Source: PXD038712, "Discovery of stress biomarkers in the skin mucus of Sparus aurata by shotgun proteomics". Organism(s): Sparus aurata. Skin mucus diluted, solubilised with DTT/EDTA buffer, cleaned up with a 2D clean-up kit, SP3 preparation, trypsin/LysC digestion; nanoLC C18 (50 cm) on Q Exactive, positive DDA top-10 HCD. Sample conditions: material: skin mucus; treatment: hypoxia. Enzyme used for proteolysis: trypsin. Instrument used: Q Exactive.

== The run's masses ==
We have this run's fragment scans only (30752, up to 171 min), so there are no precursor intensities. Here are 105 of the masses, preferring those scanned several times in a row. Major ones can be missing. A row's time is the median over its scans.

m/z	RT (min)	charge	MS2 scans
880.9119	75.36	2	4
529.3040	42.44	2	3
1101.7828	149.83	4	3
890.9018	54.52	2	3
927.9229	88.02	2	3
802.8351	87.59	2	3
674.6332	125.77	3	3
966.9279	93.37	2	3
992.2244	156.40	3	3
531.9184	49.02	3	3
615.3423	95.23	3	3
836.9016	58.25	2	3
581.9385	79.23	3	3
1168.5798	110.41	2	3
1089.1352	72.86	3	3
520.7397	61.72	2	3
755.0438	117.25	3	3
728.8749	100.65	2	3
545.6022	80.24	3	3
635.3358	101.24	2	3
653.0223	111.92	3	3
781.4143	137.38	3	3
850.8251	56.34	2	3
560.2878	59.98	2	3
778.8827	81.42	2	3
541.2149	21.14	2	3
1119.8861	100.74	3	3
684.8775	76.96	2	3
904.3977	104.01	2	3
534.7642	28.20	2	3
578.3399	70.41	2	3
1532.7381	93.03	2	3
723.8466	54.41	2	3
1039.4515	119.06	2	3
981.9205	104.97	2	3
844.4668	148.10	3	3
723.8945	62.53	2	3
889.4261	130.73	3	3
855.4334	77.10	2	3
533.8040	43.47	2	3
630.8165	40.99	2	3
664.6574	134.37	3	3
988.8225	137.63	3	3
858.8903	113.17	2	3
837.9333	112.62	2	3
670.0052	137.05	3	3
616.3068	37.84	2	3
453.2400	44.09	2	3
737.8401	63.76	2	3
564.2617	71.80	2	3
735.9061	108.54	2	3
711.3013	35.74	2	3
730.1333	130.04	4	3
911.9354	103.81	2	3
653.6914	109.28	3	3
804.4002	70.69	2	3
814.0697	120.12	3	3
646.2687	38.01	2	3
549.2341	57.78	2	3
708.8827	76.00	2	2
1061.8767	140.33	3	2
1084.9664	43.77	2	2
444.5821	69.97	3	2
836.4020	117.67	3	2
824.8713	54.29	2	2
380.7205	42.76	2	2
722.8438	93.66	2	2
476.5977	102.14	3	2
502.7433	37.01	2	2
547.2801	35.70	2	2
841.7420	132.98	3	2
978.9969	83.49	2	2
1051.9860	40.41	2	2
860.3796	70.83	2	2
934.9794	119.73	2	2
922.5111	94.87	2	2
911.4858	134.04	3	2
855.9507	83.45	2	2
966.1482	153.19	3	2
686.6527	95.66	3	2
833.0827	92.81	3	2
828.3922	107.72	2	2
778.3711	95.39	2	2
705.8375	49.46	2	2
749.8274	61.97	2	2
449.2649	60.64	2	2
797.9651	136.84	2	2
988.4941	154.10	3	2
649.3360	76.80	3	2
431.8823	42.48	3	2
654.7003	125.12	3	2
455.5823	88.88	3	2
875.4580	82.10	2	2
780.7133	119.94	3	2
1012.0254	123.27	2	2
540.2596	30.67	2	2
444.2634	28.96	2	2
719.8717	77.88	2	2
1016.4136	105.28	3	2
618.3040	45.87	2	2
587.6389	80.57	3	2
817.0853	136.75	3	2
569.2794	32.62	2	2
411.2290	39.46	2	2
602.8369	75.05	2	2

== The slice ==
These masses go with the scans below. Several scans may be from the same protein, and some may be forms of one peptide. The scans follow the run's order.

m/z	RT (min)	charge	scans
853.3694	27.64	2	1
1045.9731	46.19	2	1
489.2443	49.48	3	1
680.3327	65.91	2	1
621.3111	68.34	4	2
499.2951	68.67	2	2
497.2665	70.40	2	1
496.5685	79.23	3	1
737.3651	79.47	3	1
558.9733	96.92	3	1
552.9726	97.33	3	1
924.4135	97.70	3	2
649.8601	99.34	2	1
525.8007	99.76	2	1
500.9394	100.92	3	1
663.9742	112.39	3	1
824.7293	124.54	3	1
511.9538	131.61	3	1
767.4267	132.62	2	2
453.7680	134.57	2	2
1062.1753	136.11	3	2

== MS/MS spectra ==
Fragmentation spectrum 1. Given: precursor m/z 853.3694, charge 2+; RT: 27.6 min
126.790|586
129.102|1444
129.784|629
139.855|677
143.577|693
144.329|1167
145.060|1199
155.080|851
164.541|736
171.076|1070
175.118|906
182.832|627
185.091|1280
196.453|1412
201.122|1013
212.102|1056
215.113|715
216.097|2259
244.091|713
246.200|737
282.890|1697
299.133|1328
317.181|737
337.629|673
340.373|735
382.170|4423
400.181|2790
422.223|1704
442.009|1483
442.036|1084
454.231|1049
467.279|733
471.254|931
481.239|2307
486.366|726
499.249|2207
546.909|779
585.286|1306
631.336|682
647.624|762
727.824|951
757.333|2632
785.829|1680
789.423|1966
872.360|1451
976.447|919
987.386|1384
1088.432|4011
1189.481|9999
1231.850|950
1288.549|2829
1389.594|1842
ID: SGATTVTTDDGDYSTSK, 99%
From: Junction plakoglobin a (JUP, A0A671TTF4)
Ions assigned:
126.790|586 (?)
129.102|1444 (y1-H2O)
129.784|629 (?)
139.855|677 (?)
143.577|693 (?)
144.329|1167 (?)
145.060|1199 (b2)
155.080|851 (?)
164.541|736 (?)
171.076|1070 (?)
175.118|906 (?)
182.832|627 (?)
185.091|1280 (?)
196.453|1412 (?)
201.122|1013 (TV internal)
212.102|1056 (?)
215.113|715 (?)
216.097|2259 (b3)
244.091|713 (?)
246.200|737 (?)
282.890|1697 (?)
299.133|1328 (b4-H2O)
317.181|737 (y3-H2O)
337.629|673 (?)
340.373|735 (?)
382.170|4423 (?)
400.181|2790 (b5-H2O)
422.223|1704 (y4)
442.009|1483 (?)
442.036|1084 (?)
454.231|1049 (?)
467.279|733 (?)
471.254|931 (?)
481.239|2307 (?)
486.366|726 (?)
499.249|2207 (b6-H2O)
546.909|779 (?)
585.286|1306 (y5)
631.336|682 (?)
647.624|762 (?)
727.824|951 (?)
757.333|2632 (y7)
785.829|1680 (?)
789.423|1966 (?)
872.360|1451 (y8)
976.447|919 (?)
987.386|1384 (y9)
1088.432|4011 (y10)
1189.481|9999 (y11)
1231.850|950 (?)
1288.549|2829 (y12)
1389.594|1842 (y13)

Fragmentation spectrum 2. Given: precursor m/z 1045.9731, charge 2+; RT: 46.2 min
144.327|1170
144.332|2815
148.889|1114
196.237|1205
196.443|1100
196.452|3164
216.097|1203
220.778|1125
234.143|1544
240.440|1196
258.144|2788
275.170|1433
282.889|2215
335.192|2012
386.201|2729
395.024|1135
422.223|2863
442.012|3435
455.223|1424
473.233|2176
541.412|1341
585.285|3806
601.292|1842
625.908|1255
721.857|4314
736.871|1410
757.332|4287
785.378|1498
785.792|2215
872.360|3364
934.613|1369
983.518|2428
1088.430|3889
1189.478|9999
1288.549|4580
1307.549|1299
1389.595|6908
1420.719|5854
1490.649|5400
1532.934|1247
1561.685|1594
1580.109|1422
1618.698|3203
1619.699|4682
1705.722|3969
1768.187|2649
Against scan 1, the neutral mass is about 385.21 Da heavier. The peaks in common include that scan's y4, y5, y7, y8, y10, y11, y12 and y13. Moved by the same mass: that scan's b3 to 601.292 (b7 here).
ID: SGIQSGATTVTTDDGDYSTSK, 99%
From: Junction plakoglobin a (JUP, A0A671TTF4)
Ions assigned:
144.327|1170 (?)
144.332|2815 (?)
148.889|1114 (?)
196.237|1205 (?)
196.443|1100 (?)
196.452|3164 (?)
216.097|1203 (QS internal)
220.778|1125 (?)
234.143|1544 (y2)
240.440|1196 (?)
258.144|2788 (b3)
275.170|1433 (?)
282.889|2215 (?)
335.192|2012 (y3)
386.201|2729 (b4)
395.024|1135 (?)
422.223|2863 (y4)
442.012|3435 (?)
455.223|1424 (b5-H2O)
473.233|2176 (b5)
541.412|1341 (?)
585.285|3806 (y5)
601.292|1842 (b7)
625.908|1255 (?)
721.857|4314 (?)
736.871|1410 (?)
757.332|4287 (y7)
785.378|1498 (b9-H2O)
785.792|2215 (?)
872.360|3364 (y8)
934.613|1369 (?)
983.518|2428 (?)
1088.430|3889 (y10)
1189.478|9999 (y11)
1288.549|4580 (y12)
1307.549|1299 (?)
1389.595|6908 (y13)
1420.719|5854 (?)
1490.649|5400 (y14)
1532.934|1247 (?)
1561.685|1594 (y15)
1580.109|1422 (?)
1618.698|3203 (y16)
1619.699|4682 (y16 isotope)
1705.722|3969 (y17)
1768.187|2649 (?)

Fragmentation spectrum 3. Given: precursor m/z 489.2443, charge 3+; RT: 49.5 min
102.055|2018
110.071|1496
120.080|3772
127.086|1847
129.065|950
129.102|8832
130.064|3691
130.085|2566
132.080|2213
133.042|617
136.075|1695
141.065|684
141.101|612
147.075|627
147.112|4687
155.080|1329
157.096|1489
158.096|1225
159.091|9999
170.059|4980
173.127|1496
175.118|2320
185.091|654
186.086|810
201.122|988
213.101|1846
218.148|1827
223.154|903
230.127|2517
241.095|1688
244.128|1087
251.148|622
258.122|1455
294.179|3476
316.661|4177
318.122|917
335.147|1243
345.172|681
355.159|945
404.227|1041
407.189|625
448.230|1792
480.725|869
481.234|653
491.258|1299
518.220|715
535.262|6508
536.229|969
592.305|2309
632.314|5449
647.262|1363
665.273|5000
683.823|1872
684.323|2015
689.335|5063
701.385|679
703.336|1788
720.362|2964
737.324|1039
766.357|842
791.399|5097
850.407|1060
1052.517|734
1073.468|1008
ID: VGGAEGTKLDEDFK, 90%
From: Endophilin-A (SH3GL1, A0A671WZX0)
Ions assigned:
102.055|2018 (immonium E)
110.071|1496 (?)
120.080|3772 (immonium F)
127.086|1847 (?)
129.065|950 (?)
129.102|8832 (a2)
130.064|3691 (?)
130.085|2566 (y1-NH3)
132.080|2213 (?)
133.042|617 (?)
136.075|1695 (?)
141.065|684 (?)
141.101|612 (?)
147.075|627 (?)
147.112|4687 (y1)
155.080|1329 (?)
157.096|1489 (b2)
158.096|1225 (?)
159.091|9999 (?)
170.059|4980 (?)
173.127|1496 (?)
175.118|2320 (?)
185.091|654 (?)
186.086|810 (GGA internal)
201.122|988 (?)
213.101|1846 (?)
218.148|1827 (?)
223.154|903 (?)
230.127|2517 (?)
241.095|1688 (?)
244.128|1087 (?)
251.148|622 (?)
258.122|1455 (?)
294.179|3476 (y2)
316.661|4177 (?)
318.122|917 (?)
335.147|1243 (?)
345.172|681 (?)
355.159|945 (?)
404.227|1041 (?)
407.189|625 (?)
448.230|1792 (?)
480.725|869 (?)
481.234|653 (?)
491.258|1299 (?)
518.220|715 (?)
535.262|6508 (?)
536.229|969 (?)
592.305|2309 (?)
632.314|5449 (?)
647.262|1363 (?)
665.273|5000 (?)
683.823|1872 (y13++)
684.323|2015 (y13++ isotope)
689.335|5063 (?)
701.385|679 (?)
703.336|1788 (?)
720.362|2964 (?)
737.324|1039 (?)
766.357|842 (y6)
791.399|5097 (?)
850.407|1060 (?)
1052.517|734 (y9)
1073.468|1008 (?)

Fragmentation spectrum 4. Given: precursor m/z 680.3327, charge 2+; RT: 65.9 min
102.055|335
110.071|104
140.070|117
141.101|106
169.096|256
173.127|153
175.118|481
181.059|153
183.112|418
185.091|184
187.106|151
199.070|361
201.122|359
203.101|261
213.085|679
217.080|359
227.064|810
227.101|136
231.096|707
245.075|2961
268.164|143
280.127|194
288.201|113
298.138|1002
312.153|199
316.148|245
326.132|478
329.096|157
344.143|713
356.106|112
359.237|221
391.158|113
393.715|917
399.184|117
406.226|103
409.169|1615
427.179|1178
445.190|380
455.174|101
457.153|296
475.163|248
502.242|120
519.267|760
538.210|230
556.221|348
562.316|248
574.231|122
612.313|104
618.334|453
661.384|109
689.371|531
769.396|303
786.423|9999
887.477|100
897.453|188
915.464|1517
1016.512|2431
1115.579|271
ID: EDVTEPAVC(+57.02)ALR, 99%
From: Junction plakoglobin a (JUP, A0A671TTF4)
Ions assigned:
102.055|335 (a1)
110.071|104 (?)
140.070|117 (?)
141.101|106 (PA-CO internal)
169.096|256 (PA internal)
173.127|153 (VT-CO internal)
175.118|481 (y1)
181.059|153 (?)
183.112|418 (VT-H2O internal)
185.091|184 (?)
187.106|151 (?)
199.070|361 (?)
201.122|359 (VT internal)
203.101|261 (TE-CO internal)
213.085|679 (TE-H2O internal)
217.080|359 (a2)
227.064|810 (b2-H2O)
227.101|136 (EP internal)
231.096|707 (TE internal)
245.075|2961 (b2)
268.164|143 (PAV internal)
280.127|194 (EPA-H2O internal)
288.201|113 (y2)
298.138|1002 (EPA internal)
312.153|199 (?)
316.148|245 (a3)
326.132|478 (b3-H2O)
329.096|157 (?)
344.143|713 (b3)
356.106|112 (?)
359.237|221 (y3)
391.158|113 (?)
393.715|917 (y7++)
399.184|117 (TEPA internal)
406.226|103 (?)
409.169|1615 (?)
427.179|1178 (b4-H2O)
445.190|380 (b4)
455.174|101 (?)
457.153|296 (?)
475.163|248 (?)
502.242|120 (y4-NH3)
519.267|760 (y4)
538.210|230 (?)
556.221|348 (b5-H2O)
562.316|248 (?)
574.231|122 (b5)
612.313|104 (PAVC(+57.02)AL internal)
618.334|453 (y5)
661.384|109 (?)
689.371|531 (y6)
769.396|303 (y7-NH3)
786.423|9999 (y7)
887.477|100 (?)
897.453|188 (y8-H2O)
915.464|1517 (y8)
1016.512|2431 (y9)
1115.579|271 (y10)

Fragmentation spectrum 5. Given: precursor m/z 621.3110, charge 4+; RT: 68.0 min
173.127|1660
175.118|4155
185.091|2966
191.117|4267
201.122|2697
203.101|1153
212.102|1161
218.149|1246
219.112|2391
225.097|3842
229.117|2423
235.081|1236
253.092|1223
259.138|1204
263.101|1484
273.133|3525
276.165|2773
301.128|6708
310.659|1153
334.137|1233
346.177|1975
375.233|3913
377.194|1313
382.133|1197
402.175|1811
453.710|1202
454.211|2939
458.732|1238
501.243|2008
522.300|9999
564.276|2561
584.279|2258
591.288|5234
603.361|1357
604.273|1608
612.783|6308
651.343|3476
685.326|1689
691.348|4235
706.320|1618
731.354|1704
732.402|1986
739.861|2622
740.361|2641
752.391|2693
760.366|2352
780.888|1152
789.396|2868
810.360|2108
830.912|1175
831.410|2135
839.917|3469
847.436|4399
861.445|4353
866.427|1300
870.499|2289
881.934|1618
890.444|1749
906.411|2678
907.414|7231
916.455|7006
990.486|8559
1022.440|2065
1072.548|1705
ID: HYTVTTTTVTREEPNTEFVTR, 99%
From: Junction plakoglobin a (JUP, A0A671TTF4)
Ions assigned:
173.127|1660 (TV-CO internal)
175.118|4155 (y1)
185.091|2966 (TT-H2O internal)
191.117|4267 (?)
201.122|2697 (TV internal)
203.101|1153 (TT internal)
212.102|1161 (PN internal)
218.149|1246 (?)
219.112|2391 (?)
225.097|3842 (?)
229.117|2423 (?)
235.081|1236 (?)
253.092|1223 (?)
259.138|1204 (y2-NH3)
263.101|1484 (?)
273.133|3525 (a2)
276.165|2773 (y2)
301.128|6708 (b2)
310.659|1153 (?)
334.137|1233 (?)
346.177|1975 (?)
375.233|3913 (y3)
377.194|1313 (?)
382.133|1197 (?)
402.175|1811 (b3)
453.710|1202 (?)
454.211|2939 (?)
458.732|1238 (?)
501.243|2008 (b4)
522.300|9999 (y4)
564.276|2561 (?)
584.279|2258 (b5-H2O)
591.288|5234 (?)
603.361|1357 (?)
604.273|1608 (?)
612.783|6308 (?)
651.343|3476 (y5)
685.326|1689 (b6-H2O)
691.348|4235 (?)
706.320|1618 (?)
731.354|1704 (y12-NH3++)
732.402|1986 (?)
739.861|2622 (y12++)
740.361|2641 (y12++ isotope)
752.391|2693 (y6)
760.366|2352 (b13++)
780.888|1152 (y13-NH3++)
789.396|2868 (y13++)
810.360|2108 (?)
830.912|1175 (y14-H2O++)
831.410|2135 (y14-NH3++)
839.917|3469 (y14++)
847.436|4399 (?)
861.445|4353 (?)
866.427|1300 (y7)
870.499|2289 (?)
881.934|1618 (y15-NH3++)
890.444|1749 (y15++)
906.411|2678 (?)
907.414|7231 (?)
916.455|7006 (?)
990.486|8559 (?)
1022.440|2065 (?)
1072.548|1705 (?)

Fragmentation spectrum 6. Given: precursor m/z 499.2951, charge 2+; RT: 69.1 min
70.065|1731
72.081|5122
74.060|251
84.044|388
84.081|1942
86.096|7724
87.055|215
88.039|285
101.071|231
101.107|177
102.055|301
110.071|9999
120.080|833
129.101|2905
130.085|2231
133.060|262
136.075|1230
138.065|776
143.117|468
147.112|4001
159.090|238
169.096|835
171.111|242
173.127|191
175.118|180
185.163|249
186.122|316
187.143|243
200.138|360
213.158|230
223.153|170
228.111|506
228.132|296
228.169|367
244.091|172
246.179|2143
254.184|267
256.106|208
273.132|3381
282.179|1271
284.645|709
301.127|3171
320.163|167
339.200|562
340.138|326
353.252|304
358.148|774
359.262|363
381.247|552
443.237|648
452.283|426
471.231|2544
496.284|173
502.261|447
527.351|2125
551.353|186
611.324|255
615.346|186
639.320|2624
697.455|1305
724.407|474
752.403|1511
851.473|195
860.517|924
ID: HYGIPAIVK, 99%
From: Junction plakoglobin a (JUP, A0A671TTF4)
Ions assigned:
70.065|1731 (immonium P)
72.081|5122 (immonium V)
74.060|251 (?)
84.044|388 (?)
84.081|1942 (immonium K-NH3)
86.096|7724 (immonium L/I)
87.055|215 (?)
88.039|285 (?)
101.071|231 (?)
101.107|177 (immonium K)
102.055|301 (?)
110.071|9999 (immonium H)
120.080|833 (?)
129.101|2905 (y1-H2O)
130.085|2231 (y1-NH3)
133.060|262 (?)
136.075|1230 (immonium Y)
138.065|776 (?)
143.117|468 (GI-CO internal)
147.112|4001 (y1)
159.090|238 (?)
169.096|835 (PA internal)
171.111|242 (GI internal)
173.127|191 (?)
175.118|180 (?)
185.163|249 (IV-CO internal)
186.122|316 (?)
187.143|243 (?)
200.138|360 (?)
213.158|230 (IV internal)
223.153|170 (?)
228.111|506 (?)
228.132|296 (?)
228.169|367 (y2-H2O)
244.091|172 (?)
246.179|2143 (y2)
254.184|267 (?)
256.106|208 (?)
273.132|3381 (a2)
282.179|1271 (IPA internal)
284.645|709 (b5++)
301.127|3171 (b2)
320.163|167 (b6++)
339.200|562 (GIPA internal)
340.138|326 (b3-H2O)
353.252|304 (?)
358.148|774 (b3)
359.262|363 (y3)
381.247|552 (PAIV internal)
443.237|648 (a4)
452.283|426 (?)
471.231|2544 (b4)
496.284|173 (?)
502.261|447 (?)
527.351|2125 (y5)
551.353|186 (?)
611.324|255 (a6)
615.346|186 (?)
639.320|2624 (b6)
697.455|1305 (y7)
724.407|474 (a7)
752.403|1511 (b7)
851.473|195 (b8)
860.517|924 (y8)

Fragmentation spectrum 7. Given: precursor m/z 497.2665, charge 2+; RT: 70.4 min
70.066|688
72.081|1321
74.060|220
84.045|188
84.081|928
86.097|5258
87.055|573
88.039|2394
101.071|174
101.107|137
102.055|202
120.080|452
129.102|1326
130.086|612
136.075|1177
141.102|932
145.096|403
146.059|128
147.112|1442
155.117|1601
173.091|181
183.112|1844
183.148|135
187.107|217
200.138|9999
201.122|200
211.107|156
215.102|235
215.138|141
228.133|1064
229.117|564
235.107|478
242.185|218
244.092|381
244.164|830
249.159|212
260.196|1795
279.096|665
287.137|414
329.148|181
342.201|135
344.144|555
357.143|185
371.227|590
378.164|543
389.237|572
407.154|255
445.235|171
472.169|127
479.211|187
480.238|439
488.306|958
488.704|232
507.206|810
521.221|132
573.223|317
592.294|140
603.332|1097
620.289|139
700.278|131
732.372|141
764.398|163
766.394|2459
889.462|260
ID: NIYDVELK, 99%
From: Hemopexin (hpxa, A0A671W147)
Ions assigned:
70.066|688 (?)
72.081|1321 (immonium V)
74.060|220 (?)
84.045|188 (immonium E-H2O)
84.081|928 (immonium K-NH3)
86.097|5258 (immonium L/I)
87.055|573 (a1)
88.039|2394 (immonium D)
101.071|174 (?)
101.107|137 (immonium K)
102.055|202 (immonium E)
120.080|452 (?)
129.102|1326 (y1-H2O)
130.086|612 (y1-NH3)
136.075|1177 (immonium Y)
141.102|932 (?)
145.096|403 (?)
146.059|128 (?)
147.112|1442 (y1)
155.117|1601 (?)
173.091|181 (?)
183.112|1844 (?)
183.148|135 (?)
187.107|217 (DV-CO internal)
200.138|9999 (a2)
201.122|200 (VE-CO internal)
211.107|156 (b2-NH3)
215.102|235 (DV internal)
215.138|141 (?)
228.133|1064 (b2)
229.117|564 (VE internal)
235.107|478 (?)
242.185|218 (y2-H2O)
244.092|381 (?)
244.164|830 (?)
249.159|212 (?)
260.196|1795 (y2)
279.096|665 (YD internal)
287.137|414 (?)
329.148|181 (?)
342.201|135 (VEL internal)
344.144|555 (DVE internal)
357.143|185 (?)
371.227|590 (y3-H2O)
378.164|543 (YDV internal)
389.237|572 (y3)
407.154|255 (?)
445.235|171 (?)
472.169|127 (?)
479.211|187 (?)
480.238|439 (?)
488.306|958 (y4)
488.704|232 (?)
507.206|810 (YDVE internal)
521.221|132 (?)
573.223|317 (?)
592.294|140 (?)
603.332|1097 (y5)
620.289|139 (?)
700.278|131 (?)
732.372|141 (?)
764.398|163 (?)
766.394|2459 (y6)
889.462|260 (?)

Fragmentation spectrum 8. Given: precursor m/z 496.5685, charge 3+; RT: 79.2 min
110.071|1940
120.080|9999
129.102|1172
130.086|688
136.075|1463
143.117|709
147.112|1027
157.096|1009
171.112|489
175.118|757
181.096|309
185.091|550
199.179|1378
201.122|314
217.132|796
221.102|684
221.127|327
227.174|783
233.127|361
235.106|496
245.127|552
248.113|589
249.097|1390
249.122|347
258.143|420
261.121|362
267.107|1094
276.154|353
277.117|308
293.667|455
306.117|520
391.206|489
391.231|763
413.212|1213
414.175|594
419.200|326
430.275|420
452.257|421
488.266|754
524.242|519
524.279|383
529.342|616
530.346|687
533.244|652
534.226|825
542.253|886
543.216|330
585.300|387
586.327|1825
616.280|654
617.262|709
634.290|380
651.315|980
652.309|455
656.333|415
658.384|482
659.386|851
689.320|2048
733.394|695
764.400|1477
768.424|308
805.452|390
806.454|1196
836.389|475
ID: QHGLDTFFEHEK, 99%
From: 5'-nucleotidase, cytosolic IB b (LOC115574610, A0A671Y2P5)
Ions assigned:
110.071|1940 (immonium H)
120.080|9999 (immonium F)
129.102|1172 (y1-H2O)
130.086|688 (y1-NH3)
136.075|1463 (?)
143.117|709 (GL-CO internal)
147.112|1027 (y1)
157.096|1009 (?)
171.112|489 (GL internal)
175.118|757 (?)
181.096|309 (?)
185.091|550 (?)
199.179|1378 (?)
201.122|314 (?)
217.132|796 (?)
221.102|684 (?)
221.127|327 (TF-CO internal)
227.174|783 (?)
233.127|361 (?)
235.106|496 (?)
245.127|552 (?)
248.113|589 (b2-H2O)
249.097|1390 (b2-NH3)
249.122|347 (TF internal)
258.143|420 (y2-H2O)
261.121|362 (?)
267.107|1094 (EH internal)
276.154|353 (y2)
277.117|308 (FE internal)
293.667|455 (?)
306.117|520 (b3-NH3)
391.206|489 (?)
391.231|763 (?)
413.212|1213 (y3)
414.175|594 (FEH internal)
419.200|326 (b4-NH3)
430.275|420 (?)
452.257|421 (?)
488.266|754 (?)
524.242|519 (y4-H2O)
524.279|383 (?)
529.342|616 (?)
530.346|687 (?)
533.244|652 (b5-H2O)
534.226|825 (b5-NH3)
542.253|886 (y4)
543.216|330 (FEHE internal)
585.300|387 (?)
586.327|1825 (?)
616.280|654 (?)
617.262|709 (?)
634.290|380 (b6-H2O)
651.315|980 (?)
652.309|455 (?)
656.333|415 (?)
658.384|482 (?)
659.386|851 (?)
689.320|2048 (y5)
733.394|695 (?)
764.400|1477 (?)
768.424|308 (?)
805.452|390 (?)
806.454|1196 (?)
836.389|475 (y6)
Another precursor seems to contribute: SPFEVVVGR [z=2] - y1 175.118, b2 185.091, y4 430.275, y5 529.342, y6 658.384, y7 805.452

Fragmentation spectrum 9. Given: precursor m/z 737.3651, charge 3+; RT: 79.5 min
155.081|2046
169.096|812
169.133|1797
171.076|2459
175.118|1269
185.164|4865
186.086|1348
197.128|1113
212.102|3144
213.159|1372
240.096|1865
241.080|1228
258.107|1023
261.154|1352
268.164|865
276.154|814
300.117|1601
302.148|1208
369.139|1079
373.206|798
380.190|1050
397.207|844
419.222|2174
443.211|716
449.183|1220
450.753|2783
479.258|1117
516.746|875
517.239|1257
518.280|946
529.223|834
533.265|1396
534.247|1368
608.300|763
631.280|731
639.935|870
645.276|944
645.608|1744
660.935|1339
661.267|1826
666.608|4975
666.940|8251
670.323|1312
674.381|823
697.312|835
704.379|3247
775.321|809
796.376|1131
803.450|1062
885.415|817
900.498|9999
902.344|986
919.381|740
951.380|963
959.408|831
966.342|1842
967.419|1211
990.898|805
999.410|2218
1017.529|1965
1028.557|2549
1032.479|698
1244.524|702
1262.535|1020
ID: STEPNPAVEEQGAPVSVELEK, 90%
From: Interleukin 16 (IL16, A0A671TQB0)
Ions assigned:
155.081|2046 (?)
169.096|812 (?)
169.133|1797 (?)
171.076|2459 (b2-H2O)
175.118|1269 (?)
185.164|4865 (?)
186.086|1348 (?)
197.128|1113 (?)
212.102|3144 (?)
213.159|1372 (?)
240.096|1865 (?)
241.080|1228 (?)
258.107|1023 (?)
261.154|1352 (?)
268.164|865 (PAV internal)
276.154|814 (y2)
300.117|1601 (b3-H2O)
302.148|1208 (?)
369.139|1079 (?)
373.206|798 (?)
380.190|1050 (PNPA internal)
397.207|844 (PAVE internal)
419.222|2174 (?)
443.211|716 (?)
449.183|1220 (?)
450.753|2783 (y8++)
479.258|1117 (PNPAV internal)
516.746|875 (?)
517.239|1257 (?)
518.280|946 (y4)
529.223|834 (b5)
533.265|1396 (?)
534.247|1368 (?)
608.300|763 (PNPAVE internal)
631.280|731 (?)
639.935|870 (?)
645.276|944 (?)
645.608|1744 (?)
660.935|1339 (?)
661.267|1826 (?)
666.608|4975 (?)
666.940|8251 (?)
670.323|1312 (?)
674.381|823 (?)
697.312|835 (b7)
704.379|3247 (y6)
775.321|809 (?)
796.376|1131 (b8)
803.450|1062 (y7)
885.415|817 (?)
900.498|9999 (y8)
902.344|986 (?)
919.381|740 (?)
951.380|963 (?)
959.408|831 (?)
966.342|1842 (?)
967.419|1211 (?)
990.898|805 (?)
999.410|2218 (?)
1017.529|1965 (?)
1028.557|2549 (y10)
1032.479|698 (?)
1244.524|702 (?)
1262.535|1020 (?)
Another precursor seems to contribute: VIPGFM(+15.99)C(+57.02)QGGDFTNHNGTGGK [z=3] - b2 213.159, y3 261.154, y5 419.222, y6 533.265, y7 670.323, y9 885.415, y10 1032.479

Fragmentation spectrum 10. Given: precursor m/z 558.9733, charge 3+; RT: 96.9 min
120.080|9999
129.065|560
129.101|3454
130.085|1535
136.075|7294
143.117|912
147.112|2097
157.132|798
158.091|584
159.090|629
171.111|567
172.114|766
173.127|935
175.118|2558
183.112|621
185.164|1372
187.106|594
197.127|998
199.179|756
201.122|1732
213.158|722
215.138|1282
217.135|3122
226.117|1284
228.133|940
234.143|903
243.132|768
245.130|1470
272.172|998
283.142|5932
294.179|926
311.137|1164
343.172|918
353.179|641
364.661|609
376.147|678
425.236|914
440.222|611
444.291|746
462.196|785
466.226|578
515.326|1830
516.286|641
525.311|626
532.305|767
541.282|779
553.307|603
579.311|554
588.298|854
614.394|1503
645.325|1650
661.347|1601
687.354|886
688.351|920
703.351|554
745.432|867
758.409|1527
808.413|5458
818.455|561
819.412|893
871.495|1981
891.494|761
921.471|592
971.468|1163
ID: RALM(+15.99)QSPQMVAAVVR isolated at M+2, 80%; alternatively RALMQSPQM(+15.99)VAAVVR isolated at M+2, 5%; alternatively anything else, 15%
Same sequence; the site is what is uncertain.
From: Junction plakoglobin a (JUP, A0A671TTF4)
Ions assigned (first sequence):
120.080|9999 (?)
129.065|560 (?)
129.101|3454 (?)
130.085|1535 (?)
136.075|7294 (?)
143.117|912 (?)
147.112|2097 (?)
157.132|798 (?)
158.091|584 (y1-NH3)
159.090|629 (?)
171.111|567 (?)
172.114|766 (?)
173.127|935 (?)
175.118|2558 (y1)
183.112|621 (?)
185.164|1372 (?)
187.106|594 (?)
197.127|998 (?)
199.179|756 (?)
201.122|1732 (?)
213.158|722 (?)
215.138|1282 (?)
217.135|3122 (?)
226.117|1284 (?)
228.133|940 (?)
234.143|903 (?)
243.132|768 (?)
245.130|1470 (?)
272.172|998 (?)
283.142|5932 (?)
294.179|926 (?)
311.137|1164 (?)
343.172|918 (b6-H2O++)
353.179|641 (?)
364.661|609 (?)
376.147|678 (?)
425.236|914 (?)
440.222|611 (?)
444.291|746 (y4)
462.196|785 (?)
466.226|578 (?)
515.326|1830 (y5)
516.286|641 (?)
525.311|626 (?)
532.305|767 (?)
541.282|779 (?)
553.307|603 (?)
579.311|554 (?)
588.298|854 (?)
614.394|1503 (y6)
645.325|1650 (?)
661.347|1601 (?)
687.354|886 (?)
688.351|920 (?)
703.351|554 (b6)
745.432|867 (y7)
758.409|1527 (?)
808.413|5458 (?)
818.455|561 (?)
819.412|893 (?)
871.495|1981 (?)
891.494|761 (?)
921.471|592 (?)
971.468|1163 (?)

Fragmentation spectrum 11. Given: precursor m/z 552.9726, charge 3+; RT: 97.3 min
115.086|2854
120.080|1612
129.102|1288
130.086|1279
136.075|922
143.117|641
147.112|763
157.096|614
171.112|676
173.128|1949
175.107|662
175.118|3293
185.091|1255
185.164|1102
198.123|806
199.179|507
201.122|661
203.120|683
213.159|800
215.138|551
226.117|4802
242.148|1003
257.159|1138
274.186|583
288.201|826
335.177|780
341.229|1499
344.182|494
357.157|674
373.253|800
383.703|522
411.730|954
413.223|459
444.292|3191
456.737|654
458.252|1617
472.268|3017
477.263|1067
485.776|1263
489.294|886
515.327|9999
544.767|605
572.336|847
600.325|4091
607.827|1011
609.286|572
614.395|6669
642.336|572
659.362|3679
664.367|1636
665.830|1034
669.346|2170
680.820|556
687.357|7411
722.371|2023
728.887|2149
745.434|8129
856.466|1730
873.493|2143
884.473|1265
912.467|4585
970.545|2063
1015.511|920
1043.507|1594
ID: RALMQSPQMVAAVVR, 99%
From: Junction plakoglobin a (JUP, A0A671TTF4)
Ions assigned:
115.086|2854 (?)
120.080|1612 (?)
129.102|1288 (?)
130.086|1279 (?)
136.075|922 (?)
143.117|641 (VA-CO internal)
147.112|763 (?)
157.096|614 (SP-CO internal)
171.112|676 (VA internal)
173.128|1949 (?)
175.107|662 (?)
175.118|3293 (y1)
185.091|1255 (SP internal)
185.164|1102 (?)
198.123|806 (PQ-CO internal)
199.179|507 (?)
201.122|661 (?)
203.120|683 (?)
213.159|800 (?)
215.138|551 (?)
226.117|4802 (PQ internal)
242.148|1003 (VAA internal)
257.159|1138 (y2-NH3)
274.186|583 (y2)
288.201|826 (?)
335.177|780 (b6-H2O++)
341.229|1499 (b3)
344.182|494 (b6++)
357.157|674 (PQM internal)
373.253|800 (y3)
383.703|522 (b7-H2O++)
411.730|954 (?)
413.223|459 (?)
444.292|3191 (y4)
456.737|654 (b8++)
458.252|1617 (?)
472.268|3017 (b4)
477.263|1067 (y9-NH3++)
485.776|1263 (y9++)
489.294|886 (?)
515.327|9999 (y5)
544.767|605 (?)
572.336|847 (?)
600.325|4091 (b5)
607.827|1011 (?)
609.286|572 (?)
614.395|6669 (y6)
642.336|572 (?)
659.362|3679 (a6)
664.367|1636 (?)
665.830|1034 (?)
669.346|2170 (b6-H2O)
680.820|556 (?)
687.357|7411 (b6)
722.371|2023 (?)
728.887|2149 (?)
745.434|8129 (y7)
856.466|1730 (y8-NH3)
873.493|2143 (y8)
884.473|1265 (a8)
912.467|4585 (b8)
970.545|2063 (y9)
1015.511|920 (a9)
1043.507|1594 (b9)

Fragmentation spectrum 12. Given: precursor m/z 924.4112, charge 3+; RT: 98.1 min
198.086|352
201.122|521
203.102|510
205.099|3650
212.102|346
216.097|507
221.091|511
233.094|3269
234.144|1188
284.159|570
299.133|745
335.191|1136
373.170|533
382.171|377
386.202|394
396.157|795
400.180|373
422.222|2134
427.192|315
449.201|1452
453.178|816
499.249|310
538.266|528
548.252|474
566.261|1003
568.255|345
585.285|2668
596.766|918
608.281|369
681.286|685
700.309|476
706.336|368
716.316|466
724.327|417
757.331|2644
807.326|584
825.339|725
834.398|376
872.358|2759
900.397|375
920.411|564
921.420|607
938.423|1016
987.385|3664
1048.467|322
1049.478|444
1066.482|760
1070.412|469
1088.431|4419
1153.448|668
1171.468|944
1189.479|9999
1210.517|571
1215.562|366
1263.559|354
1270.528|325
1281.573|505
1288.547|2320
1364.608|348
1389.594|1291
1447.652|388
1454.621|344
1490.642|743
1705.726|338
Compared with scan 2, this peptide measures about 680.28 Da heavier. The peaks in common include that scan's y7, y8, y10, y11, y12, y13, y14 and y17. Shifted by that mass: scan 2's b3 to 938.423 (b9 here), b4 to 1066.482 (b10 here), b7 to 1281.573 (b13 here).
ID: TMYGLDSGIQSGATTVTTDDGDYSTSK, 99%
From: Junction plakoglobin a (JUP, A0A671TTF4)
Ions assigned:
198.086|352 (QS-H2O internal)
201.122|521 (TV internal)
203.102|510 (y4-NH3++)
205.099|3650 (a2)
212.102|346 (?)
216.097|507 (QS internal)
221.091|511 (YG internal)
233.094|3269 (b2)
234.144|1188 (y2)
284.159|570 (?)
299.133|745 (?)
335.191|1136 (y3)
373.170|533 (GLDS internal)
382.171|377 (?)
386.202|394 (SGIQ internal)
396.157|795 (b3)
400.180|373 (?)
422.222|2134 (y4)
427.192|315 (?)
449.201|1452 (YGLD internal)
453.178|816 (b4)
499.249|310 (?)
538.266|528 (a5)
548.252|474 (b5-H2O)
566.261|1003 (b5)
568.255|345 (y5-NH3)
585.285|2668 (y5)
596.766|918 (?)
608.281|369 (?)
681.286|685 (b6)
700.309|476 (y6)
706.336|368 (?)
716.316|466 (?)
724.327|417 (?)
757.331|2644 (y7)
807.326|584 (b8-H2O)
825.339|725 (b8)
834.398|376 (?)
872.358|2759 (y8)
900.397|375 (?)
920.411|564 (b9-H2O)
921.420|607 (b9-H2O isotope)
938.423|1016 (b9)
987.385|3664 (y9)
1048.467|322 (b10-H2O)
1049.478|444 (?)
1066.482|760 (b10)
1070.412|469 (y10-H2O)
1088.431|4419 (y10)
1153.448|668 (?)
1171.468|944 (y11-H2O)
1189.479|9999 (y11)
1210.517|571 (?)
1215.562|366 (?)
1263.559|354 (b13-H2O)
1270.528|325 (y12-H2O)
1281.573|505 (b13)
1288.547|2320 (y12)
1364.608|348 (b14-H2O)
1389.594|1291 (y13)
1447.652|388 (?)
1454.621|344 (?)
1490.642|743 (y14)
1705.726|338 (y17)

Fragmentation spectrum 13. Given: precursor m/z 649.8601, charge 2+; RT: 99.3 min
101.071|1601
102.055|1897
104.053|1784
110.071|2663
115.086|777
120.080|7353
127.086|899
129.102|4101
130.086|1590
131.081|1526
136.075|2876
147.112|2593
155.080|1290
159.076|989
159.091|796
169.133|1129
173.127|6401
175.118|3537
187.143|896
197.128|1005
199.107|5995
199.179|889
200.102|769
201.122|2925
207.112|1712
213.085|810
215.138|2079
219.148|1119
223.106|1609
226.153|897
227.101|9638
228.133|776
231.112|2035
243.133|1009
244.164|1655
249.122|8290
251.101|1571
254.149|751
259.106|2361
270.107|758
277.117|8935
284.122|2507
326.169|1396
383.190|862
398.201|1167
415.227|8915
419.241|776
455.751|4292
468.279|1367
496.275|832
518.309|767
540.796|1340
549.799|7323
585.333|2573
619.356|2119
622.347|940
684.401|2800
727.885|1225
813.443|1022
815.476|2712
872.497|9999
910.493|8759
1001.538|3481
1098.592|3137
ID: SLPEGPVTVMIR, 99%
From: Interleukin 16 (IL16, A0A671TQB0)
Ions assigned:
101.071|1601 (?)
102.055|1897 (immonium E)
104.053|1784 (immonium M)
110.071|2663 (?)
115.086|777 (?)
120.080|7353 (?)
127.086|899 (?)
129.102|4101 (?)
130.086|1590 (?)
131.081|1526 (?)
136.075|2876 (?)
147.112|2593 (?)
155.080|1290 (?)
159.076|989 (?)
159.091|796 (?)
169.133|1129 (?)
173.127|6401 (a2)
175.118|3537 (y1)
187.143|896 (?)
197.128|1005 (?)
199.107|5995 (?)
199.179|889 (?)
200.102|769 (?)
201.122|2925 (b2)
207.112|1712 (?)
213.085|810 (?)
215.138|2079 (?)
219.148|1119 (?)
223.106|1609 (?)
226.153|897 (?)
227.101|9638 (?)
228.133|776 (?)
231.112|2035 (?)
243.133|1009 (?)
244.164|1655 (?)
249.122|8290 (?)
251.101|1571 (?)
254.149|751 (GPV internal)
259.106|2361 (?)
270.107|758 (?)
277.117|8935 (?)
284.122|2507 (PEG internal)
326.169|1396 (?)
383.190|862 (EGPV internal)
398.201|1167 (?)
415.227|8915 (?)
419.241|776 (y3)
455.751|4292 (?)
468.279|1367 (?)
496.275|832 (?)
518.309|767 (y4)
540.796|1340 (y10-H2O++)
549.799|7323 (y10++)
585.333|2573 (?)
619.356|2119 (y5)
622.347|940 (?)
684.401|2800 (?)
727.885|1225 (?)
813.443|1022 (?)
815.476|2712 (y7)
872.497|9999 (y8)
910.493|8759 (?)
1001.538|3481 (y9)
1098.592|3137 (y10)

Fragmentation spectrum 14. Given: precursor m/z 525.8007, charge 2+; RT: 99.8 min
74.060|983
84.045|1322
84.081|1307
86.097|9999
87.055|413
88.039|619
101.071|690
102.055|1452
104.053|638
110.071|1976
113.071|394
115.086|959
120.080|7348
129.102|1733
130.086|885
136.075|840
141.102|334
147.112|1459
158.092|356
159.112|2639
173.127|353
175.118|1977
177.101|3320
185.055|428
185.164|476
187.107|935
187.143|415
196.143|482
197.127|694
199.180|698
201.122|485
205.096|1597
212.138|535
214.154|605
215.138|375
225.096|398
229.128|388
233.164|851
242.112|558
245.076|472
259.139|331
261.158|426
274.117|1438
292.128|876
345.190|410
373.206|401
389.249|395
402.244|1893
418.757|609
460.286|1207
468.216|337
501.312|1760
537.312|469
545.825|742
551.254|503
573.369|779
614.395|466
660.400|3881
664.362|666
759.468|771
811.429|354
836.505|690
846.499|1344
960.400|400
ID: GFSVSLATLR, 99%
From: Interleukin 16 (IL16, A0A671TQB0)
Ions assigned:
74.060|983 (immonium T)
84.045|1322 (?)
84.081|1307 (?)
86.097|9999 (immonium L/I)
87.055|413 (?)
88.039|619 (?)
101.071|690 (?)
102.055|1452 (?)
104.053|638 (?)
110.071|1976 (?)
113.071|394 (?)
115.086|959 (?)
120.080|7348 (immonium F)
129.102|1733 (?)
130.086|885 (?)
136.075|840 (?)
141.102|334 (?)
147.112|1459 (?)
158.092|356 (y1-NH3)
159.112|2639 (SV-CO internal)
173.127|353 (SL-CO internal)
175.118|1977 (y1)
177.101|3320 (a2)
185.055|428 (?)
185.164|476 (?)
187.107|935 (SV internal)
187.143|415 (TL-CO internal)
196.143|482 (?)
197.127|694 (TL-H2O internal)
199.180|698 (?)
201.122|485 (SL internal)
205.096|1597 (b2)
212.138|535 (?)
214.154|605 (?)
215.138|375 (TL internal)
225.096|398 (?)
229.128|388 (?)
233.164|851 (?)
242.112|558 (?)
245.076|472 (?)
259.139|331 (?)
261.158|426 (?)
274.117|1438 (b3-H2O)
292.128|876 (b3)
345.190|410 (?)
373.206|401 (SLAT internal)
389.249|395 (y3)
402.244|1893 (?)
418.757|609 (?)
460.286|1207 (y4)
468.216|337 (?)
501.312|1760 (?)
537.312|469 (?)
545.825|742 (?)
551.254|503 (?)
573.369|779 (y5)
614.395|466 (?)
660.400|3881 (y6)
664.362|666 (?)
759.468|771 (y7)
811.429|354 (?)
836.505|690 (?)
846.499|1344 (y8)
960.400|400 (?)

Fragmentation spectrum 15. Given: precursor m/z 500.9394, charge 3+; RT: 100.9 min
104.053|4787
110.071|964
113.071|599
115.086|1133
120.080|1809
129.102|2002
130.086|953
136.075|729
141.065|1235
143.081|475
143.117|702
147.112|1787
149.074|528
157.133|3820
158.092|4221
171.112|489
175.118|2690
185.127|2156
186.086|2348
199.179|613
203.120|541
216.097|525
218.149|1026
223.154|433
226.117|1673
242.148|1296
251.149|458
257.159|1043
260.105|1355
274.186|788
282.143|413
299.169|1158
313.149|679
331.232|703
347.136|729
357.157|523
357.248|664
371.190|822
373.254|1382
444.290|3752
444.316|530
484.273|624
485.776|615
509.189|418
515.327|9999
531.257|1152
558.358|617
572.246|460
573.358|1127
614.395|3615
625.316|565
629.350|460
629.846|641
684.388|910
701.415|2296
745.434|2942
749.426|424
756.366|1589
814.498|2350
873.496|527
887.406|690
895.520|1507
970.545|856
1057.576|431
Compared with scan 11, the neutral mass is about 156.10 Da lighter. Recurring here: that scan's y3, y4, y5, y6, y7, y8, y9 and y9++. Moved by the same mass: that scan's b3 to 185.127 (b2 here), b6 to 531.257 (b5 here), b8 to 756.366 (b7 here), b9 to 887.406 (b8 here).
ID: ALMQSPQMVAAVVR, 99%
From: Junction plakoglobin a (JUP, A0A671TTF4)
Ions assigned:
104.053|4787 (immonium M)
110.071|964 (?)
113.071|599 (?)
115.086|1133 (AA-CO internal)
120.080|1809 (?)
129.102|2002 (?)
130.086|953 (?)
136.075|729 (?)
141.065|1235 (?)
143.081|475 (AA internal)
143.117|702 (VA-CO internal)
147.112|1787 (?)
149.074|528 (?)
157.133|3820 (a2)
158.092|4221 (y1-NH3)
171.112|489 (VA internal)
175.118|2690 (y1)
185.127|2156 (b2)
186.086|2348 (?)
199.179|613 (?)
203.120|541 (?)
216.097|525 (QS internal)
218.149|1026 (?)
223.154|433 (?)
226.117|1673 (PQ internal)
242.148|1296 (VAA internal)
251.149|458 (?)
257.159|1043 (y2-NH3)
260.105|1355 (MQ internal)
274.186|788 (y2)
282.143|413 (?)
299.169|1158 (?)
313.149|679 (QSP internal)
331.232|703 (?)
347.136|729 (MQS internal)
357.157|523 (PQM internal)
357.248|664 (?)
371.190|822 (?)
373.254|1382 (y3)
444.290|3752 (y4)
444.316|530 (?)
484.273|624 (?)
485.776|615 (y9++)
509.189|418 (?)
515.327|9999 (y5)
531.257|1152 (b5)
558.358|617 (?)
572.246|460 (?)
573.358|1127 (?)
614.395|3615 (y6)
625.316|565 (?)
629.350|460 (?)
629.846|641 (?)
684.388|910 (?)
701.415|2296 (?)
745.434|2942 (y7)
749.426|424 (?)
756.366|1589 (b7)
814.498|2350 (?)
873.496|527 (y8)
887.406|690 (b8)
895.520|1507 (?)
970.545|856 (y9)
1057.576|431 (y10)
Another precursor seems to contribute: NALQELLAK [z=2] - y1 147.112, b2 186.086, y2 218.149, b3 299.169, y3 331.232, y4 444.316, y5 573.358, y6 701.415, y7 814.498

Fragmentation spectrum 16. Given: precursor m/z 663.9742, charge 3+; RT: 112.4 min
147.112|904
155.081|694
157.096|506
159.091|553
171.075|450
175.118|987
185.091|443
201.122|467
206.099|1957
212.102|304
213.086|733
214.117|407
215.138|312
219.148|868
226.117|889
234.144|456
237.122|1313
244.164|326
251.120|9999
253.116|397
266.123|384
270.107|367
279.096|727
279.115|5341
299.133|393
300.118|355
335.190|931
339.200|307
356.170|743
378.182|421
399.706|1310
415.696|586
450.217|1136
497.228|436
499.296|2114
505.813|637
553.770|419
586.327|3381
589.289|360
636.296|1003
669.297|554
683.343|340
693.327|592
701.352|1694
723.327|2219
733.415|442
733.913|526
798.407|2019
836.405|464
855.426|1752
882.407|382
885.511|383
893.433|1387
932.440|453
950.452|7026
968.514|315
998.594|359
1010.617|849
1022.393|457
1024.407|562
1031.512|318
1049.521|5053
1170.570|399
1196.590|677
ID: not identified

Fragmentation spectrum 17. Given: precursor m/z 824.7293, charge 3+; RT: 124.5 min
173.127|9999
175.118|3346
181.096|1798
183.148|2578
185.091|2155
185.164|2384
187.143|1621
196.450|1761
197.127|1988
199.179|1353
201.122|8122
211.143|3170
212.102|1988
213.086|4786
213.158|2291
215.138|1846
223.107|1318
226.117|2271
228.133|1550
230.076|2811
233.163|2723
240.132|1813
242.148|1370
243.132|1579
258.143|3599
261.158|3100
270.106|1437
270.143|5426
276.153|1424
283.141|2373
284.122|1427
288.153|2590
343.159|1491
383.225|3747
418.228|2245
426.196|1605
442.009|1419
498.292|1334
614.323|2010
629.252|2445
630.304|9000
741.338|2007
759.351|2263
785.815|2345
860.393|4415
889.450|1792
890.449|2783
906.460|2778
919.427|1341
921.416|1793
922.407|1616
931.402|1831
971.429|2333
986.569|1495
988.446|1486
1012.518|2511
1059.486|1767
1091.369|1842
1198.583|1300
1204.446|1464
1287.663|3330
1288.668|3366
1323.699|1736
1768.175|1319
ID: TVSLPLPDFGPDSSAQTEPDAAEK, 90%
From: tRNA (adenine(58)-N(1))-methyltransferase catalytic subunit TRMT61A (TRMT61A, A0A671XBG7)
Ions assigned:
173.127|9999 (a2)
175.118|3346 (?)
181.096|1798 (?)
183.148|2578 (LP-CO internal)
185.091|2155 (PD-CO internal)
185.164|2384 (?)
187.143|1621 (?)
196.450|1761 (?)
197.127|1988 (?)
199.179|1353 (?)
201.122|8122 (b2)
211.143|3170 (LP internal)
212.102|1988 (?)
213.086|4786 (PD internal)
213.158|2291 (?)
215.138|1846 (?)
223.107|1318 (?)
226.117|2271 (?)
228.133|1550 (?)
230.076|2811 (?)
233.163|2723 (?)
240.132|1813 (?)
242.148|1370 (?)
243.132|1579 (?)
258.143|3599 (y2-H2O)
261.158|3100 (?)
270.106|1437 (GPD internal)
270.143|5426 (b3-H2O)
276.153|1424 (y2)
283.141|2373 (?)
284.122|1427 (PDA internal)
288.153|2590 (b3)
343.159|1491 (?)
383.225|3747 (b4-H2O)
418.228|2245 (y4)
426.196|1605 (?)
442.009|1419 (?)
498.292|1334 (b5)
614.323|2010 (?)
629.252|2445 (PDFGPD internal)
630.304|9000 (y6)
741.338|2007 (y7-H2O)
759.351|2263 (y7)
785.815|2345 (?)
860.393|4415 (y8)
889.450|1792 (?)
890.449|2783 (?)
906.460|2778 (?)
919.427|1341 (?)
921.416|1793 (?)
922.407|1616 (?)
931.402|1831 (y18++)
971.429|2333 (y9-NH3)
986.569|1495 (?)
988.446|1486 (y9)
1012.518|2511 (?)
1059.486|1767 (y10)
1091.369|1842 (?)
1198.583|1300 (?)
1204.446|1464 (?)
1287.663|3330 (?)
1288.668|3366 (?)
1323.699|1736 (?)
1768.175|1319 (?)

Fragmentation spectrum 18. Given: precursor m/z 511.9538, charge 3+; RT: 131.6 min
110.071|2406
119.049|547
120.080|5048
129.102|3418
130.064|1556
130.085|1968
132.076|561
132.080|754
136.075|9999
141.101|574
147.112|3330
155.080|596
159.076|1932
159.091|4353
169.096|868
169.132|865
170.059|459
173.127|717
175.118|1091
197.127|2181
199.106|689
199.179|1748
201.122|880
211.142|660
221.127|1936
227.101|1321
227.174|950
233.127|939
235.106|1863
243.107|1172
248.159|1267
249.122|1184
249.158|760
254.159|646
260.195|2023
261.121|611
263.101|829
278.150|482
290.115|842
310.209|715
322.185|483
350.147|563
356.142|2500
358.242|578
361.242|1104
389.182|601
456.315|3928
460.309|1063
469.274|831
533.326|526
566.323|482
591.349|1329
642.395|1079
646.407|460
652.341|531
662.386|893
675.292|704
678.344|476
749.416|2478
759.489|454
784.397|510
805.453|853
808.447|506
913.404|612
ID: LLNQPYYWPVIK, 99%
From: Junction plakoglobin a (JUP, A0A671TTF4)
Ions assigned:
110.071|2406 (?)
119.049|547 (?)
120.080|5048 (?)
129.102|3418 (y1-H2O)
130.064|1556 (?)
130.085|1968 (y1-NH3)
132.076|561 (?)
132.080|754 (?)
136.075|9999 (immonium Y)
141.101|574 (?)
147.112|3330 (y1)
155.080|596 (?)
159.076|1932 (?)
159.091|4353 (immonium W)
169.096|868 (?)
169.132|865 (?)
170.059|459 (?)
173.127|717 (?)
175.118|1091 (?)
197.127|2181 (?)
199.106|689 (?)
199.179|1748 (a2)
201.122|880 (?)
211.142|660 (?)
221.127|1936 (?)
227.101|1321 (?)
227.174|950 (b2)
233.127|939 (?)
235.106|1863 (?)
243.107|1172 (?)
248.159|1267 (?)
249.122|1184 (?)
249.158|760 (?)
254.159|646 (?)
260.195|2023 (y2)
261.121|611 (?)
263.101|829 (?)
278.150|482 (?)
290.115|842 (?)
310.209|715 (PVI internal)
322.185|483 (?)
350.147|563 (?)
356.142|2500 (?)
358.242|578 (?)
361.242|1104 (?)
389.182|601 (QPY internal)
456.315|3928 (y4)
460.309|1063 (?)
469.274|831 (b4)
533.326|526 (?)
566.323|482 (b5)
591.349|1329 (?)
642.395|1079 (y5)
646.407|460 (?)
652.341|531 (?)
662.386|893 (?)
675.292|704 (?)
678.344|476 (?)
749.416|2478 (?)
759.489|454 (?)
784.397|510 (?)
805.453|853 (y6)
808.447|506 (?)
913.404|612 (?)
Another precursor seems to contribute: TFAPEEISAMVLTK [z=3] - y2 248.159, b2 249.122, y3 361.242, y4 460.309, y5 591.349, y6 662.386, b6 675.292, y7 749.416

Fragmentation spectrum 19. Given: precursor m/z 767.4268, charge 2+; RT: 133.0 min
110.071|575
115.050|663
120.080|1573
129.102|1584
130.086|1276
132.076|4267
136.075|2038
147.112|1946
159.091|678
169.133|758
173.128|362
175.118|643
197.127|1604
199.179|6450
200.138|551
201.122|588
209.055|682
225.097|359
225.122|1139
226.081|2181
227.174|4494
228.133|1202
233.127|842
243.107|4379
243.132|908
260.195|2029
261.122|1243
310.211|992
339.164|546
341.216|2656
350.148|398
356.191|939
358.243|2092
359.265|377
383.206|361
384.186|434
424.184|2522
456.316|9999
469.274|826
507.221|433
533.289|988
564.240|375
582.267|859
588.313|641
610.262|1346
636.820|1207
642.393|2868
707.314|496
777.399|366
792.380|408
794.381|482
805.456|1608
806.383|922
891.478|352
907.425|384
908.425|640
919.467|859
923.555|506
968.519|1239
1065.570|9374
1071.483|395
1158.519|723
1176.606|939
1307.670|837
The same neutral mass as scan 18, at another charge. Shared peaks include scan 18's b2, b4, y1, y2, y4, y5 and y6.
ID: LLNQPYYWPVIK, 99%
From: Junction plakoglobin a (JUP, A0A671TTF4)
Ions assigned:
110.071|575 (?)
115.050|663 (?)
120.080|1573 (?)
129.102|1584 (y1-H2O)
130.086|1276 (y1-NH3)
132.076|4267 (?)
136.075|2038 (immonium Y)
147.112|1946 (y1)
159.091|678 (immonium W)
169.133|758 (PV-CO internal)
173.128|362 (?)
175.118|643 (?)
197.127|1604 (PV internal)
199.179|6450 (a2)
200.138|551 (LN-CO internal)
201.122|588 (?)
209.055|682 (?)
225.097|359 (?)
225.122|1139 (?)
226.081|2181 (?)
227.174|4494 (b2)
228.133|1202 (LN internal)
233.127|842 (PY-CO internal)
243.107|4379 (NQ internal)
243.132|908 (?)
260.195|2029 (y2)
261.122|1243 (PY internal)
310.211|992 (PVI internal)
339.164|546 (?)
341.216|2656 (b3)
350.148|398 (YW internal)
356.191|939 (LNQ internal)
358.243|2092 (?)
359.265|377 (y3)
383.206|361 (WPV internal)
384.186|434 (?)
424.184|2522 (PYY internal)
456.316|9999 (y4)
469.274|826 (b4)
507.221|433 (?)
533.289|988 (y8++)
564.240|375 (?)
582.267|859 (?)
588.313|641 (?)
610.262|1346 (PYYW internal)
636.820|1207 (?)
642.393|2868 (y5)
707.314|496 (PYYWP internal)
777.399|366 (?)
792.380|408 (?)
794.381|482 (?)
805.456|1608 (y6)
806.383|922 (PYYWPV internal)
891.478|352 (?)
907.425|384 (?)
908.425|640 (?)
919.467|859 (?)
923.555|506 (?)
968.519|1239 (y7)
1065.570|9374 (y8)
1071.483|395 (?)
1158.519|723 (?)
1176.606|939 (y9-NH3)
1307.670|837 (y10)

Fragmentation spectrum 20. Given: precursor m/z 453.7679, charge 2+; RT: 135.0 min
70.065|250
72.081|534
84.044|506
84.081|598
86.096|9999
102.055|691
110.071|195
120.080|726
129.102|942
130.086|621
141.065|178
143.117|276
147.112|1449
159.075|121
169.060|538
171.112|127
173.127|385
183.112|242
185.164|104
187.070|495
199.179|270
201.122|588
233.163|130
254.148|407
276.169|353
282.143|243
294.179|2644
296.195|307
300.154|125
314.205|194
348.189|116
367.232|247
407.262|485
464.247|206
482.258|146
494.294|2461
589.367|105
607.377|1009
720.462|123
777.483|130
ID: EGLLSIFK, 99%
From: Junction plakoglobin a (JUP, A0A671TTF4)
Ions assigned:
70.065|250 (?)
72.081|534 (?)
84.044|506 (immonium E-H2O)
84.081|598 (immonium K-NH3)
86.096|9999 (immonium L/I)
102.055|691 (a1)
110.071|195 (?)
120.080|726 (immonium F)
129.102|942 (y1-H2O)
130.086|621 (y1-NH3)
141.065|178 (?)
143.117|276 (GL-CO internal)
147.112|1449 (y1)
159.075|121 (a2)
169.060|538 (b2-H2O)
171.112|127 (GL internal)
173.127|385 (LS-CO internal)
183.112|242 (LS-H2O internal)
185.164|104 (?)
187.070|495 (b2)
199.179|270 (?)
201.122|588 (LS internal)
233.163|130 (?)
254.148|407 (?)
276.169|353 (y2-H2O)
282.143|243 (b3-H2O)
294.179|2644 (y2)
296.195|307 (LLS-H2O internal)
300.154|125 (b3)
314.205|194 (LLS internal)
348.189|116 (SIF internal)
367.232|247 (?)
407.262|485 (y3)
464.247|206 (?)
482.258|146 (b5-H2O)
494.294|2461 (y4)
589.367|105 (y5-H2O)
607.377|1009 (y5)
720.462|123 (y6)
777.483|130 (y7)

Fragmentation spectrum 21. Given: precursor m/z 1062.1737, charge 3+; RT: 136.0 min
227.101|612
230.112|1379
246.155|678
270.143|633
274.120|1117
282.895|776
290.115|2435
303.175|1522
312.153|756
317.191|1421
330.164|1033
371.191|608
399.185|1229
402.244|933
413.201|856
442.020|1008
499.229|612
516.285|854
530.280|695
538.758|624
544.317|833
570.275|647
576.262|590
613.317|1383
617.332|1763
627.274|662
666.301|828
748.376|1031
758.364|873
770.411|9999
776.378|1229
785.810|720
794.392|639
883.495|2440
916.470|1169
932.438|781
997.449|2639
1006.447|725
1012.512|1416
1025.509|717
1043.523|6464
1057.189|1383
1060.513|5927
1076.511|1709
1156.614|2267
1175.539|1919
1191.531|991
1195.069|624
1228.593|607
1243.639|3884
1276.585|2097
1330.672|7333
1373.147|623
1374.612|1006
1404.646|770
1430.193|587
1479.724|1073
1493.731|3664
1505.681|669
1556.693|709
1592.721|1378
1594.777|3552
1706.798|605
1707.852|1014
ID: AAM(+15.99)FPETLETGTTILSTQTDPSQMTNVQR, 99%
From: Junction plakoglobin a (JUP, A0A671TTF4)
Ions assigned:
227.101|612 (?)
230.112|1379 (?)
246.155|678 (?)
270.143|633 (?)
274.120|1117 (?)
282.895|776 (?)
290.115|2435 (b3)
303.175|1522 (y2)
312.153|756 (?)
317.191|1421 (?)
330.164|1033 (?)
371.191|608 (?)
399.185|1229 (?)
402.244|933 (y3)
413.201|856 (?)
442.020|1008 (?)
499.229|612 (?)
516.285|854 (y4)
530.280|695 (?)
538.758|624 (?)
544.317|833 (?)
570.275|647 (PETLE internal)
576.262|590 (?)
613.317|1383 (?)
617.332|1763 (y5)
627.274|662 (?)
666.301|828 (?)
748.376|1031 (y6)
758.364|873 (?)
770.411|9999 (?)
776.378|1229 (?)
785.810|720 (?)
794.392|639 (?)
883.495|2440 (?)
916.470|1169 (?)
932.438|781 (?)
997.449|2639 (?)
1006.447|725 (b9)
1012.512|1416 (?)
1025.509|717 (?)
1043.523|6464 (?)
1057.189|1383 (?)
1060.513|5927 (y9)
1076.511|1709 (?)
1156.614|2267 (?)
1175.539|1919 (y10)
1191.531|991 (?)
1195.069|624 (?)
1228.593|607 (?)
1243.639|3884 (?)
1276.585|2097 (y11)
1330.672|7333 (?)
1373.147|623 (?)
1374.612|1006 (?)
1404.646|770 (y12)
1430.193|587 (?)
1479.724|1073 (?)
1493.731|3664 (?)
1505.681|669 (y13)
1556.693|709 (?)
1592.721|1378 (y14)
1594.777|3552 (?)
1706.798|605 (?)
1707.852|1014 (?)

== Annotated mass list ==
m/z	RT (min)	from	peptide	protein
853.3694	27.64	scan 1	SGATTVTTDDGDYSTSK	JUP
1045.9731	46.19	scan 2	SGIQSGATTVTTDDGDYSTSK	JUP
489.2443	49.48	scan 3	VGGAEGTKLDEDFK	SH3GL1
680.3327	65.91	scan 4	EDVTEPAVC(+57.02)ALR	JUP
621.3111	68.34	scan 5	HYTVTTTTVTREEPNTEFVTR	JUP
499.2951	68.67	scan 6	HYGIPAIVK	JUP
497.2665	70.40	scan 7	NIYDVELK	hpxa
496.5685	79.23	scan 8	QHGLDTFFEHEK	5'-nucleotidase, cytosolic IB b (A0A671Y2P5)
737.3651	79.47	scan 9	STEPNPAVEEQGAPVSVELEK	IL16
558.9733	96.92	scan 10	RALM(+15.99)QSPQMVAAVVR isolated at M+2 (site uncertain)	JUP
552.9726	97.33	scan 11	RALMQSPQMVAAVVR	JUP
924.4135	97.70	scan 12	TMYGLDSGIQSGATTVTTDDGDYSTSK	JUP
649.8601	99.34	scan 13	SLPEGPVTVMIR	IL16
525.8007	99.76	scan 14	GFSVSLATLR	IL16
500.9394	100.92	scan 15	ALMQSPQMVAAVVR	JUP
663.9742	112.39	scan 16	unknown	-
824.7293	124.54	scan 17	TVSLPLPDFGPDSSAQTEPDAAEK	TRMT61A
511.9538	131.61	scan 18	LLNQPYYWPVIK	JUP
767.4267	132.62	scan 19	LLNQPYYWPVIK	JUP
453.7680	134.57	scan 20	EGLLSIFK	JUP
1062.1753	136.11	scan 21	AAM(+15.99)FPETLETGTTILSTQTDPSQMTNVQR	JUP

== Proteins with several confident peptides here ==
- Scans 1, 2, 4, 5, 6, 10, 11, 12, 15, 18, 19, 20 and 21: 11 peptides of Junction plakoglobin a (JUP, A0A671TTF4). These scans cover residues 21-68, 74-102, 164-178, 204-211, 436-447 and 466-486 of its 724 residues.
- Scans 9, 13 and 14: 3 peptides of Interleukin 16 (IL16, A0A671TQB0). These scans cover residues 1322-1331, 1486-1506 and 1572-1583 of its 1590 residues.